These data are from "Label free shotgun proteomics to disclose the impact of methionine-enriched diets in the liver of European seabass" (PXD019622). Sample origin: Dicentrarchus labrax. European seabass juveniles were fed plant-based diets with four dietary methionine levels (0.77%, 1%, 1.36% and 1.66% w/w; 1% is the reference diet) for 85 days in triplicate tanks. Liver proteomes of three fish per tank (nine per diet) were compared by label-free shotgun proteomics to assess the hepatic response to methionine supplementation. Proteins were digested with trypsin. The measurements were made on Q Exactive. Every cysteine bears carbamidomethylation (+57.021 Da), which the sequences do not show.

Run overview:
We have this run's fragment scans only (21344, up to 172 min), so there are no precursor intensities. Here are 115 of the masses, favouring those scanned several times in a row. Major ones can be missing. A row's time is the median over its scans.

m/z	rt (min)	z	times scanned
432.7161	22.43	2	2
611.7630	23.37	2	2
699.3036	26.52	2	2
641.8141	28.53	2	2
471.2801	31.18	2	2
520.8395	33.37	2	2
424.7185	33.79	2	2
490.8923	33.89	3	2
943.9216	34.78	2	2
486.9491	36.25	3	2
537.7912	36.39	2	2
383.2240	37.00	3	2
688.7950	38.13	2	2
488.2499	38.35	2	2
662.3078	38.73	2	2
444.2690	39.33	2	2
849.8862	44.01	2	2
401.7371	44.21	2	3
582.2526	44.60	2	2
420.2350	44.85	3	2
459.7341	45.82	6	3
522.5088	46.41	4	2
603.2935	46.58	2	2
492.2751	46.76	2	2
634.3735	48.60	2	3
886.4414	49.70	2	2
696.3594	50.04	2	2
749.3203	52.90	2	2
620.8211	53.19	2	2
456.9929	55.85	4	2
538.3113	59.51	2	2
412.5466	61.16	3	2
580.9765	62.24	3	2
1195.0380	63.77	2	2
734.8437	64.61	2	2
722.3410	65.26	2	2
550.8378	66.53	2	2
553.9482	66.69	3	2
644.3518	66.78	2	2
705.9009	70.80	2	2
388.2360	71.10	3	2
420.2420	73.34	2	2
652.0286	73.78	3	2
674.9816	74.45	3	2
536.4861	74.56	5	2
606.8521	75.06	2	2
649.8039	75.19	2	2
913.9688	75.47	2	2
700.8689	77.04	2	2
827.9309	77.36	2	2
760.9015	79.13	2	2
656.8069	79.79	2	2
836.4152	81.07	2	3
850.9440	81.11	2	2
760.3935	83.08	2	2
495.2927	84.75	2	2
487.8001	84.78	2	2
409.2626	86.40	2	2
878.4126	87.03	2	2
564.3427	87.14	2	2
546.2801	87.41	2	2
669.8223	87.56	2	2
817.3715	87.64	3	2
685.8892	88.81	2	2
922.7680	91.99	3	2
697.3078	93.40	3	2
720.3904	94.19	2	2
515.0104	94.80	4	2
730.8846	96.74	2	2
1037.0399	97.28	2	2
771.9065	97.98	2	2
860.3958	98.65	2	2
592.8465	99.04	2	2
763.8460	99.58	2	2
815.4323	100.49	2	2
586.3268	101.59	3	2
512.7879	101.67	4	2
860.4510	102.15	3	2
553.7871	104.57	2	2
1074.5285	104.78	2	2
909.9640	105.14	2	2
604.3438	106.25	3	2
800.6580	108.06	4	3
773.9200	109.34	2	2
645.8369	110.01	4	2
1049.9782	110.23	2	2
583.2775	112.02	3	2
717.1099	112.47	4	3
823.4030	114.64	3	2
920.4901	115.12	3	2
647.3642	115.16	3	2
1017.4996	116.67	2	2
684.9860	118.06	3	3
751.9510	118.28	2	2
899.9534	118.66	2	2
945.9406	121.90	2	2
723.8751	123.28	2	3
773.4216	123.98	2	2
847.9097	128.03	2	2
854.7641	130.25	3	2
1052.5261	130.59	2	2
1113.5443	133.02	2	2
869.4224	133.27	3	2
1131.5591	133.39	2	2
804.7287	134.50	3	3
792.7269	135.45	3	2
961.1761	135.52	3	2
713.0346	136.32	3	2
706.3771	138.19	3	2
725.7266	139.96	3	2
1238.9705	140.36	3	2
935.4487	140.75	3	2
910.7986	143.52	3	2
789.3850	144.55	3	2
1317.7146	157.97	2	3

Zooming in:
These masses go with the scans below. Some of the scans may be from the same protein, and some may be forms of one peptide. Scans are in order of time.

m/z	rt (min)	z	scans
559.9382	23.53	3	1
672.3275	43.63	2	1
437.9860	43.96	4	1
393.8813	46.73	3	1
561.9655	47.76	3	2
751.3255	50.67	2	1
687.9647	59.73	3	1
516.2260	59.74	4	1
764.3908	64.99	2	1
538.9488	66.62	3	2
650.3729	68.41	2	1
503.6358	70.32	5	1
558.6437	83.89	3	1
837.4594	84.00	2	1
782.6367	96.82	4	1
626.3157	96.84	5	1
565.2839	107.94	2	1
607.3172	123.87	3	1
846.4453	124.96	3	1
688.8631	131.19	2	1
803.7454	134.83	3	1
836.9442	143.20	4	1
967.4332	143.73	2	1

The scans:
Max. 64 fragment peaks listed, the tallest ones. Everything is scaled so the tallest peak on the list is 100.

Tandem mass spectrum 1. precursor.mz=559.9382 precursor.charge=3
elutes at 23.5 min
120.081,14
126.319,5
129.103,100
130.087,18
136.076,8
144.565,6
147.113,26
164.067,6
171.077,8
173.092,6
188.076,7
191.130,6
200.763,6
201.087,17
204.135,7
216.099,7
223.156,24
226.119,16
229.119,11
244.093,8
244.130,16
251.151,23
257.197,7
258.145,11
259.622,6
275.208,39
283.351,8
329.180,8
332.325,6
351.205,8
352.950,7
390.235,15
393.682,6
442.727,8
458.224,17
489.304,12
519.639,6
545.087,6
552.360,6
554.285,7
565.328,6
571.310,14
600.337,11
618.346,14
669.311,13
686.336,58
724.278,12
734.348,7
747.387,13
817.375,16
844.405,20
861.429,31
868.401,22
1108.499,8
Ions assigned: 129.10 (y1-18), 130.09 (y1-17), 147.11 (y1), 173.09 (int. EA-28), 201.09 (int. EA), 216.10 (int. NE-28), 229.12 (int. ID), 244.09 (int. NE), 244.13 (int. DK), 257.20 (y2-18), 258.15 (b2), 275.21 (y2), 329.18 (b3), 390.24 (y3), 458.22 (b4), 489.30 (y4), 554.29 (b5-17), 571.31 (b5), 600.34 (y5-18), 618.35 (y5), 669.31 (b6-17), 686.34 (b6), 747.39 (y6), 817.38 (b7), 844.41 (y7-17), 861.43 (y7)
Best candidate: KEAEIDMNEEVDKK [very high]
From: Lissencephaly-1 homolog (PAFAH1B1, A0A8C4IQD8)

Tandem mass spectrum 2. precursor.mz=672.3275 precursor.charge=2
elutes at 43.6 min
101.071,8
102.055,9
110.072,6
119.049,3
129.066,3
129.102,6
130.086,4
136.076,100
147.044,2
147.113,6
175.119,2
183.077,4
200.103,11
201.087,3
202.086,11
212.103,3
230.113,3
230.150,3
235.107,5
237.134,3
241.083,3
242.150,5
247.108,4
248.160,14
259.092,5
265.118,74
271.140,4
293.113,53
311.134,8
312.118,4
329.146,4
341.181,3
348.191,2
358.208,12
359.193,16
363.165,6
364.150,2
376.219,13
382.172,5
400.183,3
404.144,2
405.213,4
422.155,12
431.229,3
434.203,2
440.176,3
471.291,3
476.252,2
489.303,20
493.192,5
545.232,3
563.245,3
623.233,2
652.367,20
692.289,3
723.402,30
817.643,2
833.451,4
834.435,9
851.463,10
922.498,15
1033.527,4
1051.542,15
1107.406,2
Ions assigned: 101.07 (immonium Q), 102.06 (immonium E), 129.10 (y1-18), 130.09 (y1-17), 136.08 (immonium Y), 147.11 (y1), 183.08 (int. EA-18), 200.10 (int. AQ), 201.09 (int. EA), 212.10 (int. QT-18), 230.11 (int. QT), 230.15 (y2-18), 235.11 (int. AY), 241.08 (int. EE-18), 242.15 (int. IQ), 248.16 (y2), 259.09 (int. EE), 265.12 (a2), 271.14 (int. AQA), 293.11 (b2), 311.13 (int. EAQ-18), 329.15 (int. EAQ), 348.19 (int. AYI), 358.21 (y3-18), 359.19 (y3-17), 363.17 (int. QAY), 376.22 (y3), 400.18 (int. EAQA), 404.14 (b3-18), 405.21 (int. YIQ), 422.16 (b3), 434.20 (int. AQAY), 471.29 (y4-18), 476.25 (int. QAYI), 489.30 (y4), 493.19 (b4), 652.37 (y5), 692.29 (b6), 723.40 (y6), 833.45 (y7-18), 834.44 (y7-17), 851.46 (y7), 922.50 (y8), 1033.53 (y9-18), 1051.54 (y9)
Best candidate: YEEAQAYIQTK [very high]
From: Guanine nucleotide-binding protein G(i) subunit alpha-2 (LOC127371272, A0A8C4FFE8)

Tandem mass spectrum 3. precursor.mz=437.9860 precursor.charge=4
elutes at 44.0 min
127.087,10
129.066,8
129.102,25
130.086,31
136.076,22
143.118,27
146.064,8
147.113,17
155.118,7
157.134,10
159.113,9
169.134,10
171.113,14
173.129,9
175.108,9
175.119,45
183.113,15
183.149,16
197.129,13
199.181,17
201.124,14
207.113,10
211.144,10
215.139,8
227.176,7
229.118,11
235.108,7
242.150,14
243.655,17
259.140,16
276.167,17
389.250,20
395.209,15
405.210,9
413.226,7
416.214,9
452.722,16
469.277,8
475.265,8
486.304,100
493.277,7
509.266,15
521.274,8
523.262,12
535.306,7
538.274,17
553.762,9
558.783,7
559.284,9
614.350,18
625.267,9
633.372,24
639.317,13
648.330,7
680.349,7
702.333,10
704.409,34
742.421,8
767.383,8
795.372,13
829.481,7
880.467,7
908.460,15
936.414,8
Ions assigned: 175.12 (y1), 201.12 (a2), 229.12 (b2), 243.66 (y4^2), 259.14 (y2-17), 276.17 (y2), 389.25 (y3), 469.28 (y4-17), 486.30 (y4), 523.26 (b9^2), 558.78 (b10^2), 559.28 (b10^2 iso1), 633.37 (y5), 704.41 (y6), 767.38 (a7), 795.37 (b7), 880.47 (a8), 908.46 (b8)
Best candidate: LDTHRDGLHAFPITR [very high]
From: Hemopexin (hpxb, A0A8C4HWD1)

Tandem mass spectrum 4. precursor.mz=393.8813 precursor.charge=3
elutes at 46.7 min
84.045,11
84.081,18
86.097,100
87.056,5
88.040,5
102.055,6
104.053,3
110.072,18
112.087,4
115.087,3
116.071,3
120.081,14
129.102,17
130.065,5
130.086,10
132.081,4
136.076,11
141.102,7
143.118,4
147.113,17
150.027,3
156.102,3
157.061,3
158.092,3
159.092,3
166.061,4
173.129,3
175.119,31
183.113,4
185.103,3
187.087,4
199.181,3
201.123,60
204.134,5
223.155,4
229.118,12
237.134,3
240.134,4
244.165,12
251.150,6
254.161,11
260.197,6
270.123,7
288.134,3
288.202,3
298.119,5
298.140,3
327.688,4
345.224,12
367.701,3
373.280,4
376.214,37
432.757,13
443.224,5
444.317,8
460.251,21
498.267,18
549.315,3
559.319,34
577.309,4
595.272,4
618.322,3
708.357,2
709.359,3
Ions assigned: 84.05 (immonium E-18), 86.10 (immonium L/I), 102.06 (a1), 112.09 (immonium R-17), 158.09 (y1-17), 159.09 (immonium W), 175.12 (y1), 288.13 (a2), 298.12 (b2-18), 327.69 (y5^2), 367.70 (y6-17^2), 376.21 (y6^2), 432.76 (y7^2), 498.27 (y4), 577.31 (int. PRPPE)
Best candidate: EWIPRPPER [high]
From: Lissencephaly-1 homolog (PAFAH1B1, A0A8C4IQD8)

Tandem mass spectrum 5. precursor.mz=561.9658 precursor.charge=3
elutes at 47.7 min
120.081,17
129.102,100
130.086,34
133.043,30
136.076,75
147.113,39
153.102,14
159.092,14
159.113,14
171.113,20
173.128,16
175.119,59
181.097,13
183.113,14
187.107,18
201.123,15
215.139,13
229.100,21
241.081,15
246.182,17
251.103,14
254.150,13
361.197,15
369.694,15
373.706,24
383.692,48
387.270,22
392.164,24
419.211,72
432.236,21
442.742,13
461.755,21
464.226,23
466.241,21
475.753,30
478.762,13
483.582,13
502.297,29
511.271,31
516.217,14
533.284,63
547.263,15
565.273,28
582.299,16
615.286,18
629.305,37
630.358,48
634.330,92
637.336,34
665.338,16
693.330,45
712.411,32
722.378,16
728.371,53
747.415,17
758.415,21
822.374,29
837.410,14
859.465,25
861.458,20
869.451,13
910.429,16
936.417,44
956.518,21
Ions assigned: 136.08 (immonium Y), 173.13 (a2), 175.12 (y1), 183.11 (b2-18), 201.12 (b2), 387.27 (y3), 466.24 (b5), 478.76 (y8^2), 502.30 (y4), 629.31 (b6), 630.36 (y5), 665.34 (y12-17^2), 728.37 (b7), 758.42 (y6), 859.47 (y7), 956.52 (y8)
Best candidate: ISHGAYVPTQQDVLR [very high]
From: a variant or close relative of Guanine nucleotide-binding protein G(i) subunit alpha-2 (LOC127371272, A0A8C4FFE8)

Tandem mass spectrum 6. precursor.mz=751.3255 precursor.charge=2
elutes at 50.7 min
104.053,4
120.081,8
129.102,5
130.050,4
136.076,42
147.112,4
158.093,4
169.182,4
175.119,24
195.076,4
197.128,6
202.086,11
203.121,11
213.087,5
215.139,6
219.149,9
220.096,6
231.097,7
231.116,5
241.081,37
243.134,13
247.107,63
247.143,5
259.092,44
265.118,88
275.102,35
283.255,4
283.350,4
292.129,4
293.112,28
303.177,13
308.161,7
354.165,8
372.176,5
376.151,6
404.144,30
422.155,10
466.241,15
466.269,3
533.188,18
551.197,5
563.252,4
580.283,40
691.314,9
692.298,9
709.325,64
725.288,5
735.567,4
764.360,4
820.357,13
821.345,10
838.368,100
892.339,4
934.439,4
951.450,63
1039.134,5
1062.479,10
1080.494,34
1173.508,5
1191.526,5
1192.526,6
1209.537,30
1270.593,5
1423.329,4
Ions assigned: 136.08 (immonium Y), 158.09 (y1-17), 175.12 (y1), 215.14 (int. EL-28), 231.10 (int. EE-28), 241.08 (int. EE-18), 243.13 (int. EL), 259.09 (int. EE), 265.12 (a2), 275.10 (b2-18), 292.13 (int. YQ), 293.11 (b2), 303.18 (y2), 354.17 (int. EEL-18), 372.18 (int. EEL), 404.14 (b3-18), 422.16 (b3), 466.24 (y3), 533.19 (b4-18), 551.20 (b4), 563.25 (y4-17), 580.28 (y4), 691.31 (y5-18), 692.30 (y5-17), 709.33 (y5), 820.36 (y6-18), 821.35 (y6-17), 838.37 (y6), 951.45 (y7), 1062.48 (y8-18), 1080.49 (y8), 1191.53 (y9-18), 1192.53 (y9-18 iso1), 1209.54 (y9)
Best candidate: EYEELEENYQR [very high]
From: Pyruvate carboxylase (LOC127379184, A0A8C4HME9)

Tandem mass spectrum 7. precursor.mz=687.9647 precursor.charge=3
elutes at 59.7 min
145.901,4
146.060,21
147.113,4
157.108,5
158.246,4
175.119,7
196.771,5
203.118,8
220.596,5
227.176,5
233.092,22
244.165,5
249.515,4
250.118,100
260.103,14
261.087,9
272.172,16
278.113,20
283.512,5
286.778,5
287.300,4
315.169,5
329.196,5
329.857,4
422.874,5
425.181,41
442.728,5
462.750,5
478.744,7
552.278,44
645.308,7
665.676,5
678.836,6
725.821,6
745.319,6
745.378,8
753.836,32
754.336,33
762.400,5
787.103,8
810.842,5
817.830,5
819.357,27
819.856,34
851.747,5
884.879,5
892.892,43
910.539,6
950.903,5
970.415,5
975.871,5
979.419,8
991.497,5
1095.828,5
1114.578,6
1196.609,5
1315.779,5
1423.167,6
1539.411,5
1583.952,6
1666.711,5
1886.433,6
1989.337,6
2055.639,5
Ions assigned: 157.11 (y1-18), 175.12 (y1), 250.12 (a2), 260.10 (b2-18), 261.09 (b2-17), 272.17 (y2), 278.11 (b2), 425.18 (b3), 478.74 (y9^2), 552.28 (y10^2), 645.31 (y12^2), 745.32 (y14-17^2), 745.38 (y7-17), 753.84 (y14^2), 754.34 (y14^2 iso1), 762.40 (y7), 810.84 (y15-17^2), 819.36 (y15^2), 819.86 (y15^2 iso1), 892.89 (y16^2)
Best candidate: NYFMGCADFGHGGGYRPR [very high]
From: Hemopexin (hpxb, A0A8C4HWD1)

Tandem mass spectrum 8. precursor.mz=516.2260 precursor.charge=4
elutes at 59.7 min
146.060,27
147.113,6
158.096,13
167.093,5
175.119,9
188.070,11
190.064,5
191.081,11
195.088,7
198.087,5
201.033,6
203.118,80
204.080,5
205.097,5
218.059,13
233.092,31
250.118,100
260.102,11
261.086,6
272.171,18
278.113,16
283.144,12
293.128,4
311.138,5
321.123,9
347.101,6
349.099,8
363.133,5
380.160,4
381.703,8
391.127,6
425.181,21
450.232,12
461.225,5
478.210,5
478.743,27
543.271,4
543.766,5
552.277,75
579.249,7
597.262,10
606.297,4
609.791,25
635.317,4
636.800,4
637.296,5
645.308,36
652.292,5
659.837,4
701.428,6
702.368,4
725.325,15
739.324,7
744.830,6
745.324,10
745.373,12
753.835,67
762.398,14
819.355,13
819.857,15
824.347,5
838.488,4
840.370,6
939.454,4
Same neutral mass as scan 7, at another charge and at about the same time. The peaks in common include that scan's y1, y2, y7, y9^2, y10^2, y12^2, y14^2 and y15^2.
Ions assigned: 167.09 (int. GH-28), 175.12 (y1), 190.06 (int. GC-28), 195.09 (int. GH), 205.10 (int. FG), 218.06 (int. GC), 250.12 (a2), 260.10 (b2-18), 261.09 (b2-17), 272.17 (y2), 278.11 (b2), 283.14 (int. YF-28), 311.14 (int. YF), 347.10 (int. CAD), 349.10 (int. MGC), 381.70 (y7^2), 425.18 (b3), 450.23 (y8^2), 478.74 (y9^2), 543.77 (y10-17^2), 552.28 (y10^2), 609.79 (y11^2), 636.80 (y12-17^2), 637.30 (y12-17^2 iso1), 645.31 (y12^2), 725.33 (y13^2), 744.83 (y14-18^2), 745.32 (y14-17^2), 745.37 (y7-17), 753.84 (y14^2), 762.40 (y7), 819.36 (y15^2), 819.86 (y15^2 iso1), 939.45 (y9-17)
Best candidate: NYFMGCADFGHGGGYRPR [very high]
From: Hemopexin (hpxb, A0A8C4HWD1)

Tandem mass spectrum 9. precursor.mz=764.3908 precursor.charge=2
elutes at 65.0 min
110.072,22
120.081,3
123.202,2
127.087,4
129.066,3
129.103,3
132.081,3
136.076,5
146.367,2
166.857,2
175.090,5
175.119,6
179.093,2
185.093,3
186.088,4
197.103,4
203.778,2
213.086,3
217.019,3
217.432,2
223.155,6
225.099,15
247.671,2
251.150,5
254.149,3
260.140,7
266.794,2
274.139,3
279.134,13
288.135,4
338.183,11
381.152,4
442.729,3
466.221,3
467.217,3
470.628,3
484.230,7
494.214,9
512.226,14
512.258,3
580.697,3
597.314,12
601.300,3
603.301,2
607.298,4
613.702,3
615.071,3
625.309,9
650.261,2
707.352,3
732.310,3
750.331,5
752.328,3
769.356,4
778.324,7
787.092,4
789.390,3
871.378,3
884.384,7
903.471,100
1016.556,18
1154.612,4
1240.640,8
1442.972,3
Ions assigned: 110.07 (immonium H), 175.12 (y1), 197.10 (int. SH-28), 223.16 (int. HL-28), 225.10 (int. SH), 251.15 (int. HL), 260.14 (a2), 288.14 (b2), 338.18 (int. SHL), 484.23 (a4), 494.21 (b4-18), 512.23 (b4), 597.31 (a5), 607.30 (b5-18), 625.31 (b5), 707.35 (y6), 789.39 (y7-17), 903.47 (y8), 1016.56 (y9), 1240.64 (y11)
Best candidate: TWSHLPVCTSALR [high]
From: Hemopexin (hpxb, A0A8C4HWD1)

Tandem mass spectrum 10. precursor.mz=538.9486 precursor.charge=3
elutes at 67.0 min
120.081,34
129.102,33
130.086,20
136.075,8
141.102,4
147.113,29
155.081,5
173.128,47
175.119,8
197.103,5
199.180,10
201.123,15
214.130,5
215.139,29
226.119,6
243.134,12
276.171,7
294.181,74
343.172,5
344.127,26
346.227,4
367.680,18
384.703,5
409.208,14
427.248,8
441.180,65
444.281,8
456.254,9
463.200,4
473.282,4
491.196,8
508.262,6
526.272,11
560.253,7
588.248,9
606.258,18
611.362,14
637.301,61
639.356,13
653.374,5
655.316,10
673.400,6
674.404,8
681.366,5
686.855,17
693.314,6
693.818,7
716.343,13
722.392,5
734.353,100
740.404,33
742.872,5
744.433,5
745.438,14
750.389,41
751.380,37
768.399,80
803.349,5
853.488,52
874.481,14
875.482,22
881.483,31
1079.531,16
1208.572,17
Ions assigned: 120.08 (immonium F), 129.10 (y1-18), 130.09 (y1-17), 147.11 (y1), 155.08 (int. PG), 173.13 (int. SL-28), 201.12 (int. SL), 214.13 (int. GR), 215.14 (a2), 226.12 (int. PGA), 243.13 (b2), 276.17 (y2-18), 294.18 (y2), 343.17 (int. EGR), 344.13 (int. PMD), 367.68 (y6^2), 384.70 (b8^2), 409.21 (y3), 441.18 (int. PPMD), 456.25 (b4), 491.20 (int. PMDF), 588.25 (int. PPMDF), 637.30 (y5), 653.37 (a7), 681.37 (b7), 686.86 (y13^2), 716.34 (y6-18), 734.35 (y6), 740.40 (a8), 750.39 (b8-18), 751.38 (y14^2), 768.40 (b8), 853.49 (a9), 881.48 (b9)
Best candidate: IEGRPGASLPPMDFK [very high]
From: Pyruvate carboxylase (LOC127379184, A0A8C4HME9)

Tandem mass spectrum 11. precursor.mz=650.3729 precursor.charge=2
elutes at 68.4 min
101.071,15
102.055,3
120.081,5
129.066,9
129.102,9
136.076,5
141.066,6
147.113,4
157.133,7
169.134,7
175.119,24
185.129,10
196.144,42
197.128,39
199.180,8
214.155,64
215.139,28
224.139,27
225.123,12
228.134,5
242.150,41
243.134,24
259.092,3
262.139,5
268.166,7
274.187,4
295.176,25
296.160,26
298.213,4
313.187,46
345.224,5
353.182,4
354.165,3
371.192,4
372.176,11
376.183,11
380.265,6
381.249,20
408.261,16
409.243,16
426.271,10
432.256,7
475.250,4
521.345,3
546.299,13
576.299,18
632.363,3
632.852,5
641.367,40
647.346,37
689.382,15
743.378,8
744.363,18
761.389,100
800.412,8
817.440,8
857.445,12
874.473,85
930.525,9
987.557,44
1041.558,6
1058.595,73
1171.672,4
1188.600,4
Ions assigned: 101.07 (a1), 157.13 (int. LA-28), 175.12 (y1), 185.13 (int. LA), 214.16 (a2), 224.14 (b2-18), 225.12 (b2-17), 228.13 (int. LN), 242.15 (b2), 274.19 (y2), 295.18 (b3-18), 296.16 (b3-17), 298.21 (int. LAL), 313.19 (b3), 345.22 (y3), 408.26 (b4-18), 409.24 (b4-17), 426.27 (b4), 432.26 (y4), 521.35 (b5-18), 546.30 (y5), 641.37 (precursor-18^2), 647.35 (y6), 743.38 (y7-18), 744.36 (y7-17), 761.39 (y7), 857.45 (y8-17), 874.47 (y8), 987.56 (y9), 1041.56 (y10-17), 1058.60 (y10), 1171.67 (y11)
Best candidate: QLALLNTNSAVR [very high]
From: Serine-threonine kinase receptor-associated protein (A0A8C4NTU9)

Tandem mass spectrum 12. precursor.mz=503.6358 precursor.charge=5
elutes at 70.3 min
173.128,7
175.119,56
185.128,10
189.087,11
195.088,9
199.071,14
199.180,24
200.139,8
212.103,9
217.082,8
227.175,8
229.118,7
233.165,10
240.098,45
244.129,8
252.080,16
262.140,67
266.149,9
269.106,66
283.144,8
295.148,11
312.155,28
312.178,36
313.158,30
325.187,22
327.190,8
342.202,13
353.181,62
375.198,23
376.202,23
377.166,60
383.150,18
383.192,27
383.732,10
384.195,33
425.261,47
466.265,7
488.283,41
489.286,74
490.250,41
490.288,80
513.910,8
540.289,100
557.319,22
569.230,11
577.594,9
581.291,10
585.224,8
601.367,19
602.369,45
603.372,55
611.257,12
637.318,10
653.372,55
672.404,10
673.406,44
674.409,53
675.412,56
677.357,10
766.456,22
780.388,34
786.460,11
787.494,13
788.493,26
Ions assigned: 189.09 (y3^2), 244.13 (y2-18), 262.14 (y2), 269.11 (b2), 377.17 (y3), 383.15 (b3), 490.25 (y4), 577.59 (b14^3), 611.26 (b5), 637.32 (y5), 780.39 (y12-18^2)
Best candidate: MHNIDNPDKHDHIYFFLDDK [high]
From: Hemopexin (hpxb, A0A8C4HWD1)

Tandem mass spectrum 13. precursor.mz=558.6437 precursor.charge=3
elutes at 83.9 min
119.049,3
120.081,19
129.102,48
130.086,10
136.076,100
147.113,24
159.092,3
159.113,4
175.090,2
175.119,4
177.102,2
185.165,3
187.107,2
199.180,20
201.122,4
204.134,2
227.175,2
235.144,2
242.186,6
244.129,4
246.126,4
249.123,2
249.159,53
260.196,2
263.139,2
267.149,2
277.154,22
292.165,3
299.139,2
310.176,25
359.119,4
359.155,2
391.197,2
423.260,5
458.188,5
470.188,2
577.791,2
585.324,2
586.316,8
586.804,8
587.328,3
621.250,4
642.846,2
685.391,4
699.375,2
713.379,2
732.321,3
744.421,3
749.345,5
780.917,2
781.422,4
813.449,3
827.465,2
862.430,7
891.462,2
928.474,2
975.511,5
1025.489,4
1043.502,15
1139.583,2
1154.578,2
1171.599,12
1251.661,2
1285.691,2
Ions assigned: 129.10 (y1-18), 130.09 (y1-17), 136.08 (immonium Y), 147.11 (y1), 199.18 (int. LI-28), 227.18 (int. LI), 235.14 (int. VY-28), 242.19 (int. IK), 244.13 (int. KD), 249.16 (a2), 263.14 (int. VY), 277.15 (b2), 292.17 (y2-18), 310.18 (y2), 359.12 (int. DDQ), 359.16 (int. KDD), 391.20 (int. QVY), 423.26 (y3), 458.19 (int. DDQV), 577.79 (y9-17^2), 642.85 (y10^2), 685.39 (y5), 780.92 (y12^2), 781.42 (y12^2 iso1), 813.45 (y6), 928.47 (y7), 1025.49 (y8-18), 1043.50 (y8), 1154.58 (y9-17), 1171.60 (y9), 1251.66 (b10)
Best candidate: IYLIKDDQVYIYK [very high]
From: Hemopexin (hpxb, A0A8C4HWD1)

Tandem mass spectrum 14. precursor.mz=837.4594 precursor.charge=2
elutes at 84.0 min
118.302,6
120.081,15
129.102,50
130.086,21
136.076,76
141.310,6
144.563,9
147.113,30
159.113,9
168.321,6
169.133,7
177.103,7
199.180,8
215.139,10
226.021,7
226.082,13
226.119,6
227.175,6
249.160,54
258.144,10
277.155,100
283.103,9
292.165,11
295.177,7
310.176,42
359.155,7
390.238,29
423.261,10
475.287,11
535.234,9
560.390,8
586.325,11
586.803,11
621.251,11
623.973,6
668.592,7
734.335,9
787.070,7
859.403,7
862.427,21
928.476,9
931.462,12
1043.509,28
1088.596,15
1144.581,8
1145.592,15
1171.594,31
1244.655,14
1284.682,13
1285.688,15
The same neutral mass as scan 13, in a different charge state and at about the same time. The peaks in common include that scan's b2, y1, y2, y3, y7, y8 and y9.
Ions assigned: 129.10 (y1-18), 130.09 (y1-17), 136.08 (immonium Y), 147.11 (y1), 199.18 (int. LI-28), 227.18 (int. LI), 249.16 (a2), 277.16 (b2), 292.17 (y2-18), 310.18 (y2), 359.16 (int. KDD), 390.24 (b3), 423.26 (y3), 586.33 (y4), 928.48 (y7), 1043.51 (y8), 1088.60 (b9), 1171.59 (y9), 1284.68 (y10), 1285.69 (y10 iso1)
Best candidate: IYLIKDDQVYIYK [very high]
From: Hemopexin (hpxb, A0A8C4HWD1)

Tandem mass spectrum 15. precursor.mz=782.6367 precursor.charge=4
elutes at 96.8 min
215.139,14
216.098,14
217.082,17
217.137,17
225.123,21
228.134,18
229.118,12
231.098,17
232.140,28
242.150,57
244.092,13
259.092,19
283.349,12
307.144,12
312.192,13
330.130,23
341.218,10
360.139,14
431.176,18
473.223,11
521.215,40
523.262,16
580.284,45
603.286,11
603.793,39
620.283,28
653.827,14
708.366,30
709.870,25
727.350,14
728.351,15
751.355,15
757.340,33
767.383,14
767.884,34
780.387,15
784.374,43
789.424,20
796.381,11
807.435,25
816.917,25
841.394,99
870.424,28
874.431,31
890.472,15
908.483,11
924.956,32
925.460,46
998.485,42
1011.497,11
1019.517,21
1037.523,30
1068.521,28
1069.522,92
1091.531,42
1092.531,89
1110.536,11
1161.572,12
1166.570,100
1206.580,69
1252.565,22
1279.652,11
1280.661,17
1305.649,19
Ions assigned: 215.14 (int. IT), 217.08 (int. TD), 225.12 (b2-17), 228.13 (int. QV), 229.12 (int. VE), 231.10 (int. TE), 232.14 (y2), 242.15 (b2), 259.09 (int. EE), 330.13 (int. DVD), 341.22 (b3), 360.14 (int. TEE), 431.18 (int. TDVD), 473.22 (int. TEEI), 521.22 (y4), 603.79 (y10^2), 620.28 (y5), 708.37 (b6), 709.87 (y12^2), 757.34 (y6), 767.38 (y13^2), 789.42 (b7-18), 807.44 (b7), 816.92 (y14^2), 870.42 (y7), 874.43 (y15^2), 890.47 (b8-18), 908.48 (b8), 924.96 (y16^2), 925.46 (y16^2 iso1), 998.49 (y8), 1019.52 (b9-18), 1037.52 (b9), 1069.52 (y9), 1110.54 (y19^2), 1166.57 (b10), 1206.58 (y10), 1279.65 (b11), 1280.66 (b11 iso1), 1305.65 (y11)
Best candidate: LQVEHTVTEEITDVDLVHAQLHVCEGR [high]
From: Pyruvate carboxylase (LOC127379184, A0A8C4HME9)

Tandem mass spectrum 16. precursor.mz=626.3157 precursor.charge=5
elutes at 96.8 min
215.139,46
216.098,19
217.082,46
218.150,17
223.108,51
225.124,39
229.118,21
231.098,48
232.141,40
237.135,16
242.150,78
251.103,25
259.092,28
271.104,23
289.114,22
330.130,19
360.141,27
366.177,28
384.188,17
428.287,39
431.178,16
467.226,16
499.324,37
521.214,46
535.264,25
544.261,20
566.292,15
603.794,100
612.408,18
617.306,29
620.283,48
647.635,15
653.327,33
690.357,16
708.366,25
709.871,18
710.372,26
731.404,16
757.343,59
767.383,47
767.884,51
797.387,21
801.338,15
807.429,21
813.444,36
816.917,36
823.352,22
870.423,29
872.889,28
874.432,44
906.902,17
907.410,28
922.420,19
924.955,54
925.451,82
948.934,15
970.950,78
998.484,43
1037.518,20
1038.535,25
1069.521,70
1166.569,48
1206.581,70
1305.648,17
Same neutral mass as scan 15, in a different charge state and at about the same time. The peaks in common include that scan's y10, y10^2, y11, y12^2, y13^2, y14^2, y15^2 and y16^2.
Ions assigned: 215.14 (int. IT), 217.08 (int. TD), 225.12 (b2-17), 229.12 (int. VE), 231.10 (int. TE), 232.14 (y2), 237.14 (int. VH), 242.15 (b2), 259.09 (int. EE), 330.13 (int. DVD), 360.14 (int. TEE), 366.18 (int. VEH), 431.18 (int. TDVD), 467.23 (int. VEHT), 521.21 (y4), 535.26 (y9^2), 603.79 (y10^2), 620.28 (y5), 653.33 (y11^2), 690.36 (b6-18), 708.37 (b6), 709.87 (y12^2), 710.37 (y12^2 iso1), 757.34 (y6), 767.38 (y13^2), 767.88 (y13^2 iso1), 807.43 (b7), 816.92 (y14^2), 870.42 (y7), 874.43 (y15^2), 924.96 (y16^2), 925.45 (y16^2 iso1), 998.48 (y8), 1037.52 (b9), 1069.52 (y9), 1166.57 (b10), 1206.58 (y10), 1305.65 (y11)
Best candidate: LQVEHTVTEEITDVDLVHAQLHVCEGR [very high]
From: Pyruvate carboxylase (LOC127379184, A0A8C4HME9)

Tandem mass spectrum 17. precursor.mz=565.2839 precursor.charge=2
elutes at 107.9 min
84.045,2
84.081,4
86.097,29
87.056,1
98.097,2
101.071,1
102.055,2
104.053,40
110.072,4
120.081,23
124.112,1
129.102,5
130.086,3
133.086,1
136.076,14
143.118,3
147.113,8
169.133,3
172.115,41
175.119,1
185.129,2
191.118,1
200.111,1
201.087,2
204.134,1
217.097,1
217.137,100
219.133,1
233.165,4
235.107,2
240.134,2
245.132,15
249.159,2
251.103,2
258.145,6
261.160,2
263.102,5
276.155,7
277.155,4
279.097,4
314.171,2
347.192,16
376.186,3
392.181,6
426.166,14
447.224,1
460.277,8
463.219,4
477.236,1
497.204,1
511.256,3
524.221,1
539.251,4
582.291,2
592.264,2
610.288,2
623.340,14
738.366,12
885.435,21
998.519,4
Ions assigned: 84.05 (immonium E-18), 84.08 (immonium K-17), 86.10 (immonium L/I), 102.06 (immonium E), 104.05 (immonium M), 120.08 (immonium F), 129.10 (y1-18), 130.09 (y1-17), 136.08 (immonium Y), 147.11 (y1), 185.13 (int. LA), 201.09 (int. AE), 217.14 (a2), 233.17 (int. LF-28), 235.11 (int. FD-28), 245.13 (b2), 249.16 (int. YL-28), 251.10 (int. DY-28), 258.15 (y2-18), 261.16 (int. LF), 263.10 (int. FD), 276.16 (y2), 277.16 (int. YL), 279.10 (int. DY), 314.17 (int. LAE), 347.19 (y3), 376.19 (int. LFD), 392.18 (int. DYL), 426.17 (int. FDY), 460.28 (y4), 463.22 (int. DYLA), 477.24 (int. YLAE), 539.25 (int. LFDY), 623.34 (y5), 738.37 (y6), 885.44 (y7), 998.52 (y8)
Best candidate: MLFDYLAEK [very high]
From: Eukaryotic translation initiation factor 3 subunit E (EIF3E, A0A8P4JV12)

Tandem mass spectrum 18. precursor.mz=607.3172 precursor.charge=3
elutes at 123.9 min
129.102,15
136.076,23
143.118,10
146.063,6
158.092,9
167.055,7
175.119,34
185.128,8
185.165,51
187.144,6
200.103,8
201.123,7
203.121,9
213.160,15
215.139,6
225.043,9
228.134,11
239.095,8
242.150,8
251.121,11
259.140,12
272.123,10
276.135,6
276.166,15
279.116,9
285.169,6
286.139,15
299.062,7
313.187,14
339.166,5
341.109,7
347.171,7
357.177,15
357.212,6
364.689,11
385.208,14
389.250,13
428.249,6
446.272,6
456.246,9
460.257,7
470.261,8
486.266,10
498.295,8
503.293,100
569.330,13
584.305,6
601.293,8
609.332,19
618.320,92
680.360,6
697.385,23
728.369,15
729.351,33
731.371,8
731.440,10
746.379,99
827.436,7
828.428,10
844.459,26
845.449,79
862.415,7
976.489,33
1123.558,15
Ions assigned: 158.09 (y1-17), 175.12 (y1), 185.13 (int. LA), 185.17 (a2), 187.14 (int. LT-28), 200.10 (int. AQ), 213.16 (b2), 215.14 (int. LT), 228.13 (int. VQ), 251.12 (int. FM-28), 259.14 (y2-17), 272.12 (int. VGD), 276.14 (int. QF), 276.17 (y2), 279.12 (int. FM), 286.14 (int. GDL), 313.19 (int. LAQ), 347.17 (int. AQF), 357.18 (int. GDLA), 357.21 (a4), 364.69 (y6-18^2), 385.21 (b4), 389.25 (y3), 460.26 (int. LAQF), 486.27 (y4-17), 498.30 (b5), 503.29 (y4), 569.33 (b6), 601.29 (y5-17), 618.32 (y5), 680.36 (b7-17), 697.39 (b7), 728.37 (y6-18), 729.35 (y6-17), 746.38 (y6), 827.44 (b8-17), 828.43 (y7-17), 844.46 (b8), 845.45 (y7), 976.49 (y8), 1123.56 (y9)
Best candidate: IVGDLAQFMVQN[Deamidated]NLTR [very high]
From: Pyruvate carboxylase (LOC127379184, A0A8C4HME9)

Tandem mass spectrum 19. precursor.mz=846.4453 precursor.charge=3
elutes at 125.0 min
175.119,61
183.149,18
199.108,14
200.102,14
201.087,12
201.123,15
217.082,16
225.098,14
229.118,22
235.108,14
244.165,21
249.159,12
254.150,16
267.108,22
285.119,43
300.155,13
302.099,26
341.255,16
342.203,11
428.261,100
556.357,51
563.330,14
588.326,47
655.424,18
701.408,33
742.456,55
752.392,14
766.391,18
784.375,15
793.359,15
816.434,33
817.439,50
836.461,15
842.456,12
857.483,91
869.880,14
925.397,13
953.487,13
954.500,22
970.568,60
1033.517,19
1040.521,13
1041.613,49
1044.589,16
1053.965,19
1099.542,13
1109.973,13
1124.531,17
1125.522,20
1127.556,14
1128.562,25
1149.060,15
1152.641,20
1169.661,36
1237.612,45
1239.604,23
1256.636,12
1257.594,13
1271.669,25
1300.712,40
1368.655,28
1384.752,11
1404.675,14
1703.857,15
Ions assigned: 175.12 (y1), 200.10 (int. QA), 201.12 (int. VE-28), 229.12 (int. VE), 254.15 (int. PGV), 300.16 (int. AID), 341.26 (b3), 342.20 (int. LVE), 428.26 (y4), 556.36 (y5), 655.42 (y6), 742.46 (y7), 784.38 (b13^2), 817.44 (b7-18), 857.48 (y8), 970.57 (y9), 1041.61 (y10), 1124.53 (b9), 1152.64 (y11-17), 1169.66 (y11), 1237.61 (b10), 1300.71 (y12), 1368.66 (b11)
Best candidate: KLVETTYECLMQAIDSVKPGVR [very high]
From: Methionine aminopeptidase (metap1, A0A8P4KGT7)

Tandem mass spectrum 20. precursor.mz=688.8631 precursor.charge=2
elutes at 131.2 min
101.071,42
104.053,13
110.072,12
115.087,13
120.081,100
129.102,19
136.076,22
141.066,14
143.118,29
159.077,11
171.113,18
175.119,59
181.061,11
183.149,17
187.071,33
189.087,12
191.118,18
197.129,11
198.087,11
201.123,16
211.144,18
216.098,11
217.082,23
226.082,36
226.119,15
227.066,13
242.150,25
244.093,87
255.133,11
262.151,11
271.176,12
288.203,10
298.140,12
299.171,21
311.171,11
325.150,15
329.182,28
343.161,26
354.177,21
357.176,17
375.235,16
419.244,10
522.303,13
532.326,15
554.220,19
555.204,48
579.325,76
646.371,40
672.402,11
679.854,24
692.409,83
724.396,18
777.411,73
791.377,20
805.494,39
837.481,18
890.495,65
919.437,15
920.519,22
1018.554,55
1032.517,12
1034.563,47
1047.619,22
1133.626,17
Ions assigned: 101.07 (a1), 120.08 (immonium F), 143.12 (int. LG-28), 171.11 (int. LG), 175.12 (y1), 201.12 (int. IS), 216.10 (a2), 226.08 (b2-18), 227.07 (b2-17), 244.09 (b2), 262.15 (y2), 325.15 (b3-18), 343.16 (b3), 375.24 (y3), 522.30 (y4), 554.22 (b5-18), 555.20 (b5-17), 579.33 (y5), 679.85 (precursor-18^2), 692.41 (y6), 805.49 (y7), 920.52 (y8), 1034.56 (y9), 1133.63 (y10)
Best candidate: QDVNDILGFISR [very high]
From: C-type lectin domain-containing protein (A0A8C4HD09)

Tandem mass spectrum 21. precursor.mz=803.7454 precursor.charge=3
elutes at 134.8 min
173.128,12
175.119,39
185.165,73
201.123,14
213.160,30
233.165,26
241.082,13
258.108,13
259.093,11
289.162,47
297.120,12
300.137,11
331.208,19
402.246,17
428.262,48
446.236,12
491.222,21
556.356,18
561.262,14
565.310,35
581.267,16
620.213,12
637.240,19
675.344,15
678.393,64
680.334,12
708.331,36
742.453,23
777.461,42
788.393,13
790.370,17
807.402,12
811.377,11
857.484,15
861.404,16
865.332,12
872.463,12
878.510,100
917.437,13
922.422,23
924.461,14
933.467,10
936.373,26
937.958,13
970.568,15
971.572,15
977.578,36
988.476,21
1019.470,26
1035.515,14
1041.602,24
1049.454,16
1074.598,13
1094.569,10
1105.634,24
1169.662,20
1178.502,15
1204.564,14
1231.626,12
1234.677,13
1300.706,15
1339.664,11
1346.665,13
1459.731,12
Against scan 19, this peptide measures about 128.10 Da lighter. Shared peaks include scan 19's y4, y5, y7, y8, y9, y10, y11 and y12. Shifted by that mass: scan 19's b3 to 213.16 (b2 here).
Ions assigned: 175.12 (y1), 185.17 (a2), 213.16 (b2), 331.21 (y3), 428.26 (y4), 556.36 (y5), 742.45 (y7), 857.48 (y8), 924.46 (y16-18^2), 933.47 (y16^2), 970.57 (y9), 971.57 (y9 iso1), 1041.60 (y10), 1169.66 (y11), 1300.71 (y12)
Best candidate: LVETTYECLMQAIDSVKPGVR [very high]
From: Methionine aminopeptidase (metap1, A0A8P4KGT7)
Another precursor seems to contribute: QGQYCPMAIEEQVTVIYAGVR/3 at m/z 804.73, with 402.25 (y4), 565.31 (y5), 637.24 (b5), 678.39 (y6), 777.46 (y7), 865.33 (b7), 878.51 (y8), 936.37 (b8), 977.58 (y9), 1049.45 (b9), 1105.63 (y10), 1178.50 (b10), 1234.68 (y11)

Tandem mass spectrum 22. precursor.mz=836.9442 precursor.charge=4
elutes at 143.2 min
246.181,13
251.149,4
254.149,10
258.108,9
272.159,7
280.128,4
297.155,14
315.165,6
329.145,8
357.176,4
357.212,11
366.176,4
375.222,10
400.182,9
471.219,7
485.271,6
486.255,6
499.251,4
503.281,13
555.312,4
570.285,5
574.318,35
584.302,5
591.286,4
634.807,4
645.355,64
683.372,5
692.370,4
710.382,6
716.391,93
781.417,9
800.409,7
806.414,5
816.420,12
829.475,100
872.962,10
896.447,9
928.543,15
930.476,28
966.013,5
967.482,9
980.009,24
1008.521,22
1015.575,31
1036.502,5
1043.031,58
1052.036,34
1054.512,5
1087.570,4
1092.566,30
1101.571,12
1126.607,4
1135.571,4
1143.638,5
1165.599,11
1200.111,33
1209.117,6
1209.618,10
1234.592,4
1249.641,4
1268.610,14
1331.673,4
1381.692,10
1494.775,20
Ions assigned: 246.18 (y2), 251.15 (int. LH), 254.15 (b3-18), 258.11 (int. QE), 272.16 (b3), 297.16 (int. SVQ-18), 315.17 (int. SVQ), 329.15 (int. AQE), 357.18 (int. QEV), 357.21 (y3-18), 366.18 (int. HLD), 375.22 (y3), 400.18 (int. AAQE), 485.27 (y4-18), 486.26 (y4-17), 503.28 (y4), 555.31 (b6-18), 574.32 (y5), 634.81 (b13^2), 645.36 (y6), 692.37 (b7-18), 710.38 (b7), 716.39 (y7), 781.42 (b8), 806.41 (b24^3), 816.42 (b16^2), 829.48 (y8), 872.96 (b17^2), 896.45 (b9), 928.54 (y9), 930.48 (b18^2), 967.48 (b10), 980.01 (b19^2), 1008.52 (b20^2), 1015.58 (y10), 1036.50 (b11-18), 1043.03 (b21-18^2), 1052.04 (b21^2), 1054.51 (b11), 1092.57 (b22-18^2), 1101.57 (b22^2), 1126.61 (y11-17), 1135.57 (b12-18), 1143.64 (y11), 1165.60 (b23^2), 1200.11 (b24-18^2), 1209.12 (b24^2), 1209.62 (b24^2 iso1), 1249.64 (b25-18^2), 1268.61 (b13), 1381.69 (b14), 1494.78 (b15)
Best candidate: ASLLTSHADASVDLLHLDVGSVQSVLAAAQEVK [very high]
From: 3-keto-steroid reductase/17-beta-hydroxysteroid dehydrogenase 7 (A0A8P4GNB8)

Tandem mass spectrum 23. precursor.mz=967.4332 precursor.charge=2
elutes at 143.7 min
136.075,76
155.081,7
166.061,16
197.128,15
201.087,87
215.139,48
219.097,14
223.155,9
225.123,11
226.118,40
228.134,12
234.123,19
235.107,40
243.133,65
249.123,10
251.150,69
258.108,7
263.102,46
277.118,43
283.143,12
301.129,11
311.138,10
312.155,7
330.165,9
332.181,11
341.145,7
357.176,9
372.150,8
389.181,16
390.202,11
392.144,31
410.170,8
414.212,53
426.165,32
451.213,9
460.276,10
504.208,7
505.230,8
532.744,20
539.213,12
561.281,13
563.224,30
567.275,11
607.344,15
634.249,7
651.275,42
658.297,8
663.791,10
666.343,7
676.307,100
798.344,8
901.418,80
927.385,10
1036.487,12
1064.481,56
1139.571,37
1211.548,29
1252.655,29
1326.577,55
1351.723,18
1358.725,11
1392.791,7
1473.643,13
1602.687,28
Ions assigned: 136.08 (immonium Y), 201.09 (y2-18), 215.14 (int. EL-28), 219.10 (y2), 223.16 (a2), 225.12 (int. EL-18), 226.12 (int. PQ), 235.11 (int. FD-28), 243.13 (int. EL), 249.12 (int. FE-28), 251.15 (b2), 263.10 (int. FD), 277.12 (int. FE), 283.14 (int. YF-28), 301.13 (int. HY), 311.14 (int. YF), 332.18 (y3), 341.15 (int. DPQ), 389.18 (int. PQY), 390.20 (int. FEL), 392.14 (int. DFE), 410.17 (int. FDF), 414.21 (b3), 426.17 (int. YFD), 451.21 (b7^2), 504.21 (int. DPQY), 505.23 (int. DFEL), 532.74 (b8^2), 539.21 (int. FDFE), 561.28 (b4), 563.22 (int. HYFD), 651.28 (int. PQYFD), 658.30 (b5-18), 663.79 (b10^2), 676.31 (b5), 798.34 (int. PQYFDF), 901.42 (b7), 1036.49 (a8), 1064.48 (b8), 1211.55 (b9), 1326.58 (b10), 1473.64 (b11), 1602.69 (b12)
Best candidate: IHYFDPQYFDFELEA [very high]
From: Serine-threonine kinase receptor-associated protein (A0A8C4NTU9)

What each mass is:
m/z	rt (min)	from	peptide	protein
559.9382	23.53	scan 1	KEAEIDMNEEVDKK	PAFAH1B1
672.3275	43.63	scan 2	YEEAQAYIQTK	Guanine nucleotide-binding protein G(i) subunit alpha-2 (A0A8C4FFE8)
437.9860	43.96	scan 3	LDTHRDGLHAFPITR	hpxb
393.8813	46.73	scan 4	EWIPRPPER	PAFAH1B1
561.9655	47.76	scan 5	ISHGAYVPTQQDVLR	a variant or close relative of Guanine nucleotide-binding protein G(i) subunit alpha-2 (A0A8C4FFE8)
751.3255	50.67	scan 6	EYEELEENYQR	Pyruvate carboxylase (A0A8C4HME9)
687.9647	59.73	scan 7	NYFMGCADFGHGGGYRPR	hpxb
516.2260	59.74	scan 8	NYFMGCADFGHGGGYRPR	hpxb
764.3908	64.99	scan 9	TWSHLPVCTSALR	hpxb
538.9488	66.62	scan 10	IEGRPGASLPPMDFK	Pyruvate carboxylase (A0A8C4HME9)
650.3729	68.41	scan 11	QLALLNTNSAVR	Serine-threonine kinase receptor-associated protein (A0A8C4NTU9)
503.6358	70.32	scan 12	MHNIDNPDKHDHIYFFLDDK	hpxb
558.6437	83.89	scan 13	IYLIKDDQVYIYK	hpxb
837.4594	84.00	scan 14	IYLIKDDQVYIYK	hpxb
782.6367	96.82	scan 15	LQVEHTVTEEITDVDLVHAQLHVCEGR	Pyruvate carboxylase (A0A8C4HME9)
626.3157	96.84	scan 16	LQVEHTVTEEITDVDLVHAQLHVCEGR	Pyruvate carboxylase (A0A8C4HME9)
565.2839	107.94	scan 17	MLFDYLAEK	EIF3E
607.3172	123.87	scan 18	IVGDLAQFMVQN[Deamidated]NLTR	Pyruvate carboxylase (A0A8C4HME9)
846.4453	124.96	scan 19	KLVETTYECLMQAIDSVKPGVR	metap1
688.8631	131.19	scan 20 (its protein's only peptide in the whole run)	QDVNDILGFISR	C-type lectin domain-containing protein (A0A8C4HD09) (rests on one peptide)
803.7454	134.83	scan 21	LVETTYECLMQAIDSVKPGVR	metap1
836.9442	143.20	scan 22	ASLLTSHADASVDLLHLDVGSVQSVLAAAQEVK	3-keto-steroid reductase/17-beta-hydroxysteroid dehydrogenase 7 (A0A8P4GNB8)
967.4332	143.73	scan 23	IHYFDPQYFDFELEA	Serine-threonine kinase receptor-associated protein (A0A8C4NTU9)

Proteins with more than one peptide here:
- Scans 1 and 4: 2 peptides of Lissencephaly-1 homolog (PAFAH1B1, A0A8C4IQD8). These scans cover residues 33-46 and 93-101 of its 410 residues.
- Scans 2 and 5: 2 peptides of Guanine nucleotide-binding protein G(i) subunit alpha-2 (LOC127371272, A0A8C4FFE8) or of its close relatives.
- Scans 3, 7, 8, 9, 12, 13 and 14: 5 peptides of Hemopexin (hpxb, A0A8C4HWD1). These scans cover residues 112-131, 197-209, 242-259, 288-302 and 321-333 of its 449 residues.
- Scans 6, 10, 15, 16 and 18: 4 peptides of Pyruvate carboxylase (LOC127379184, A0A8C4HME9). These scans cover residues 227-237, 347-373, 931-946 and 992-1006 of its 1197 residues.
- Scans 11 and 23: 2 peptides of Serine-threonine kinase receptor-associated protein (A0A8C4NTU9). These scans cover residues 25-36 and 250-264 of its 264 residues.
- Scans 19 and 21: 2 peptides of Methionine aminopeptidase (metap1, A0A8P4KGT7). These scans cover residues 251-272 of its 391 residues.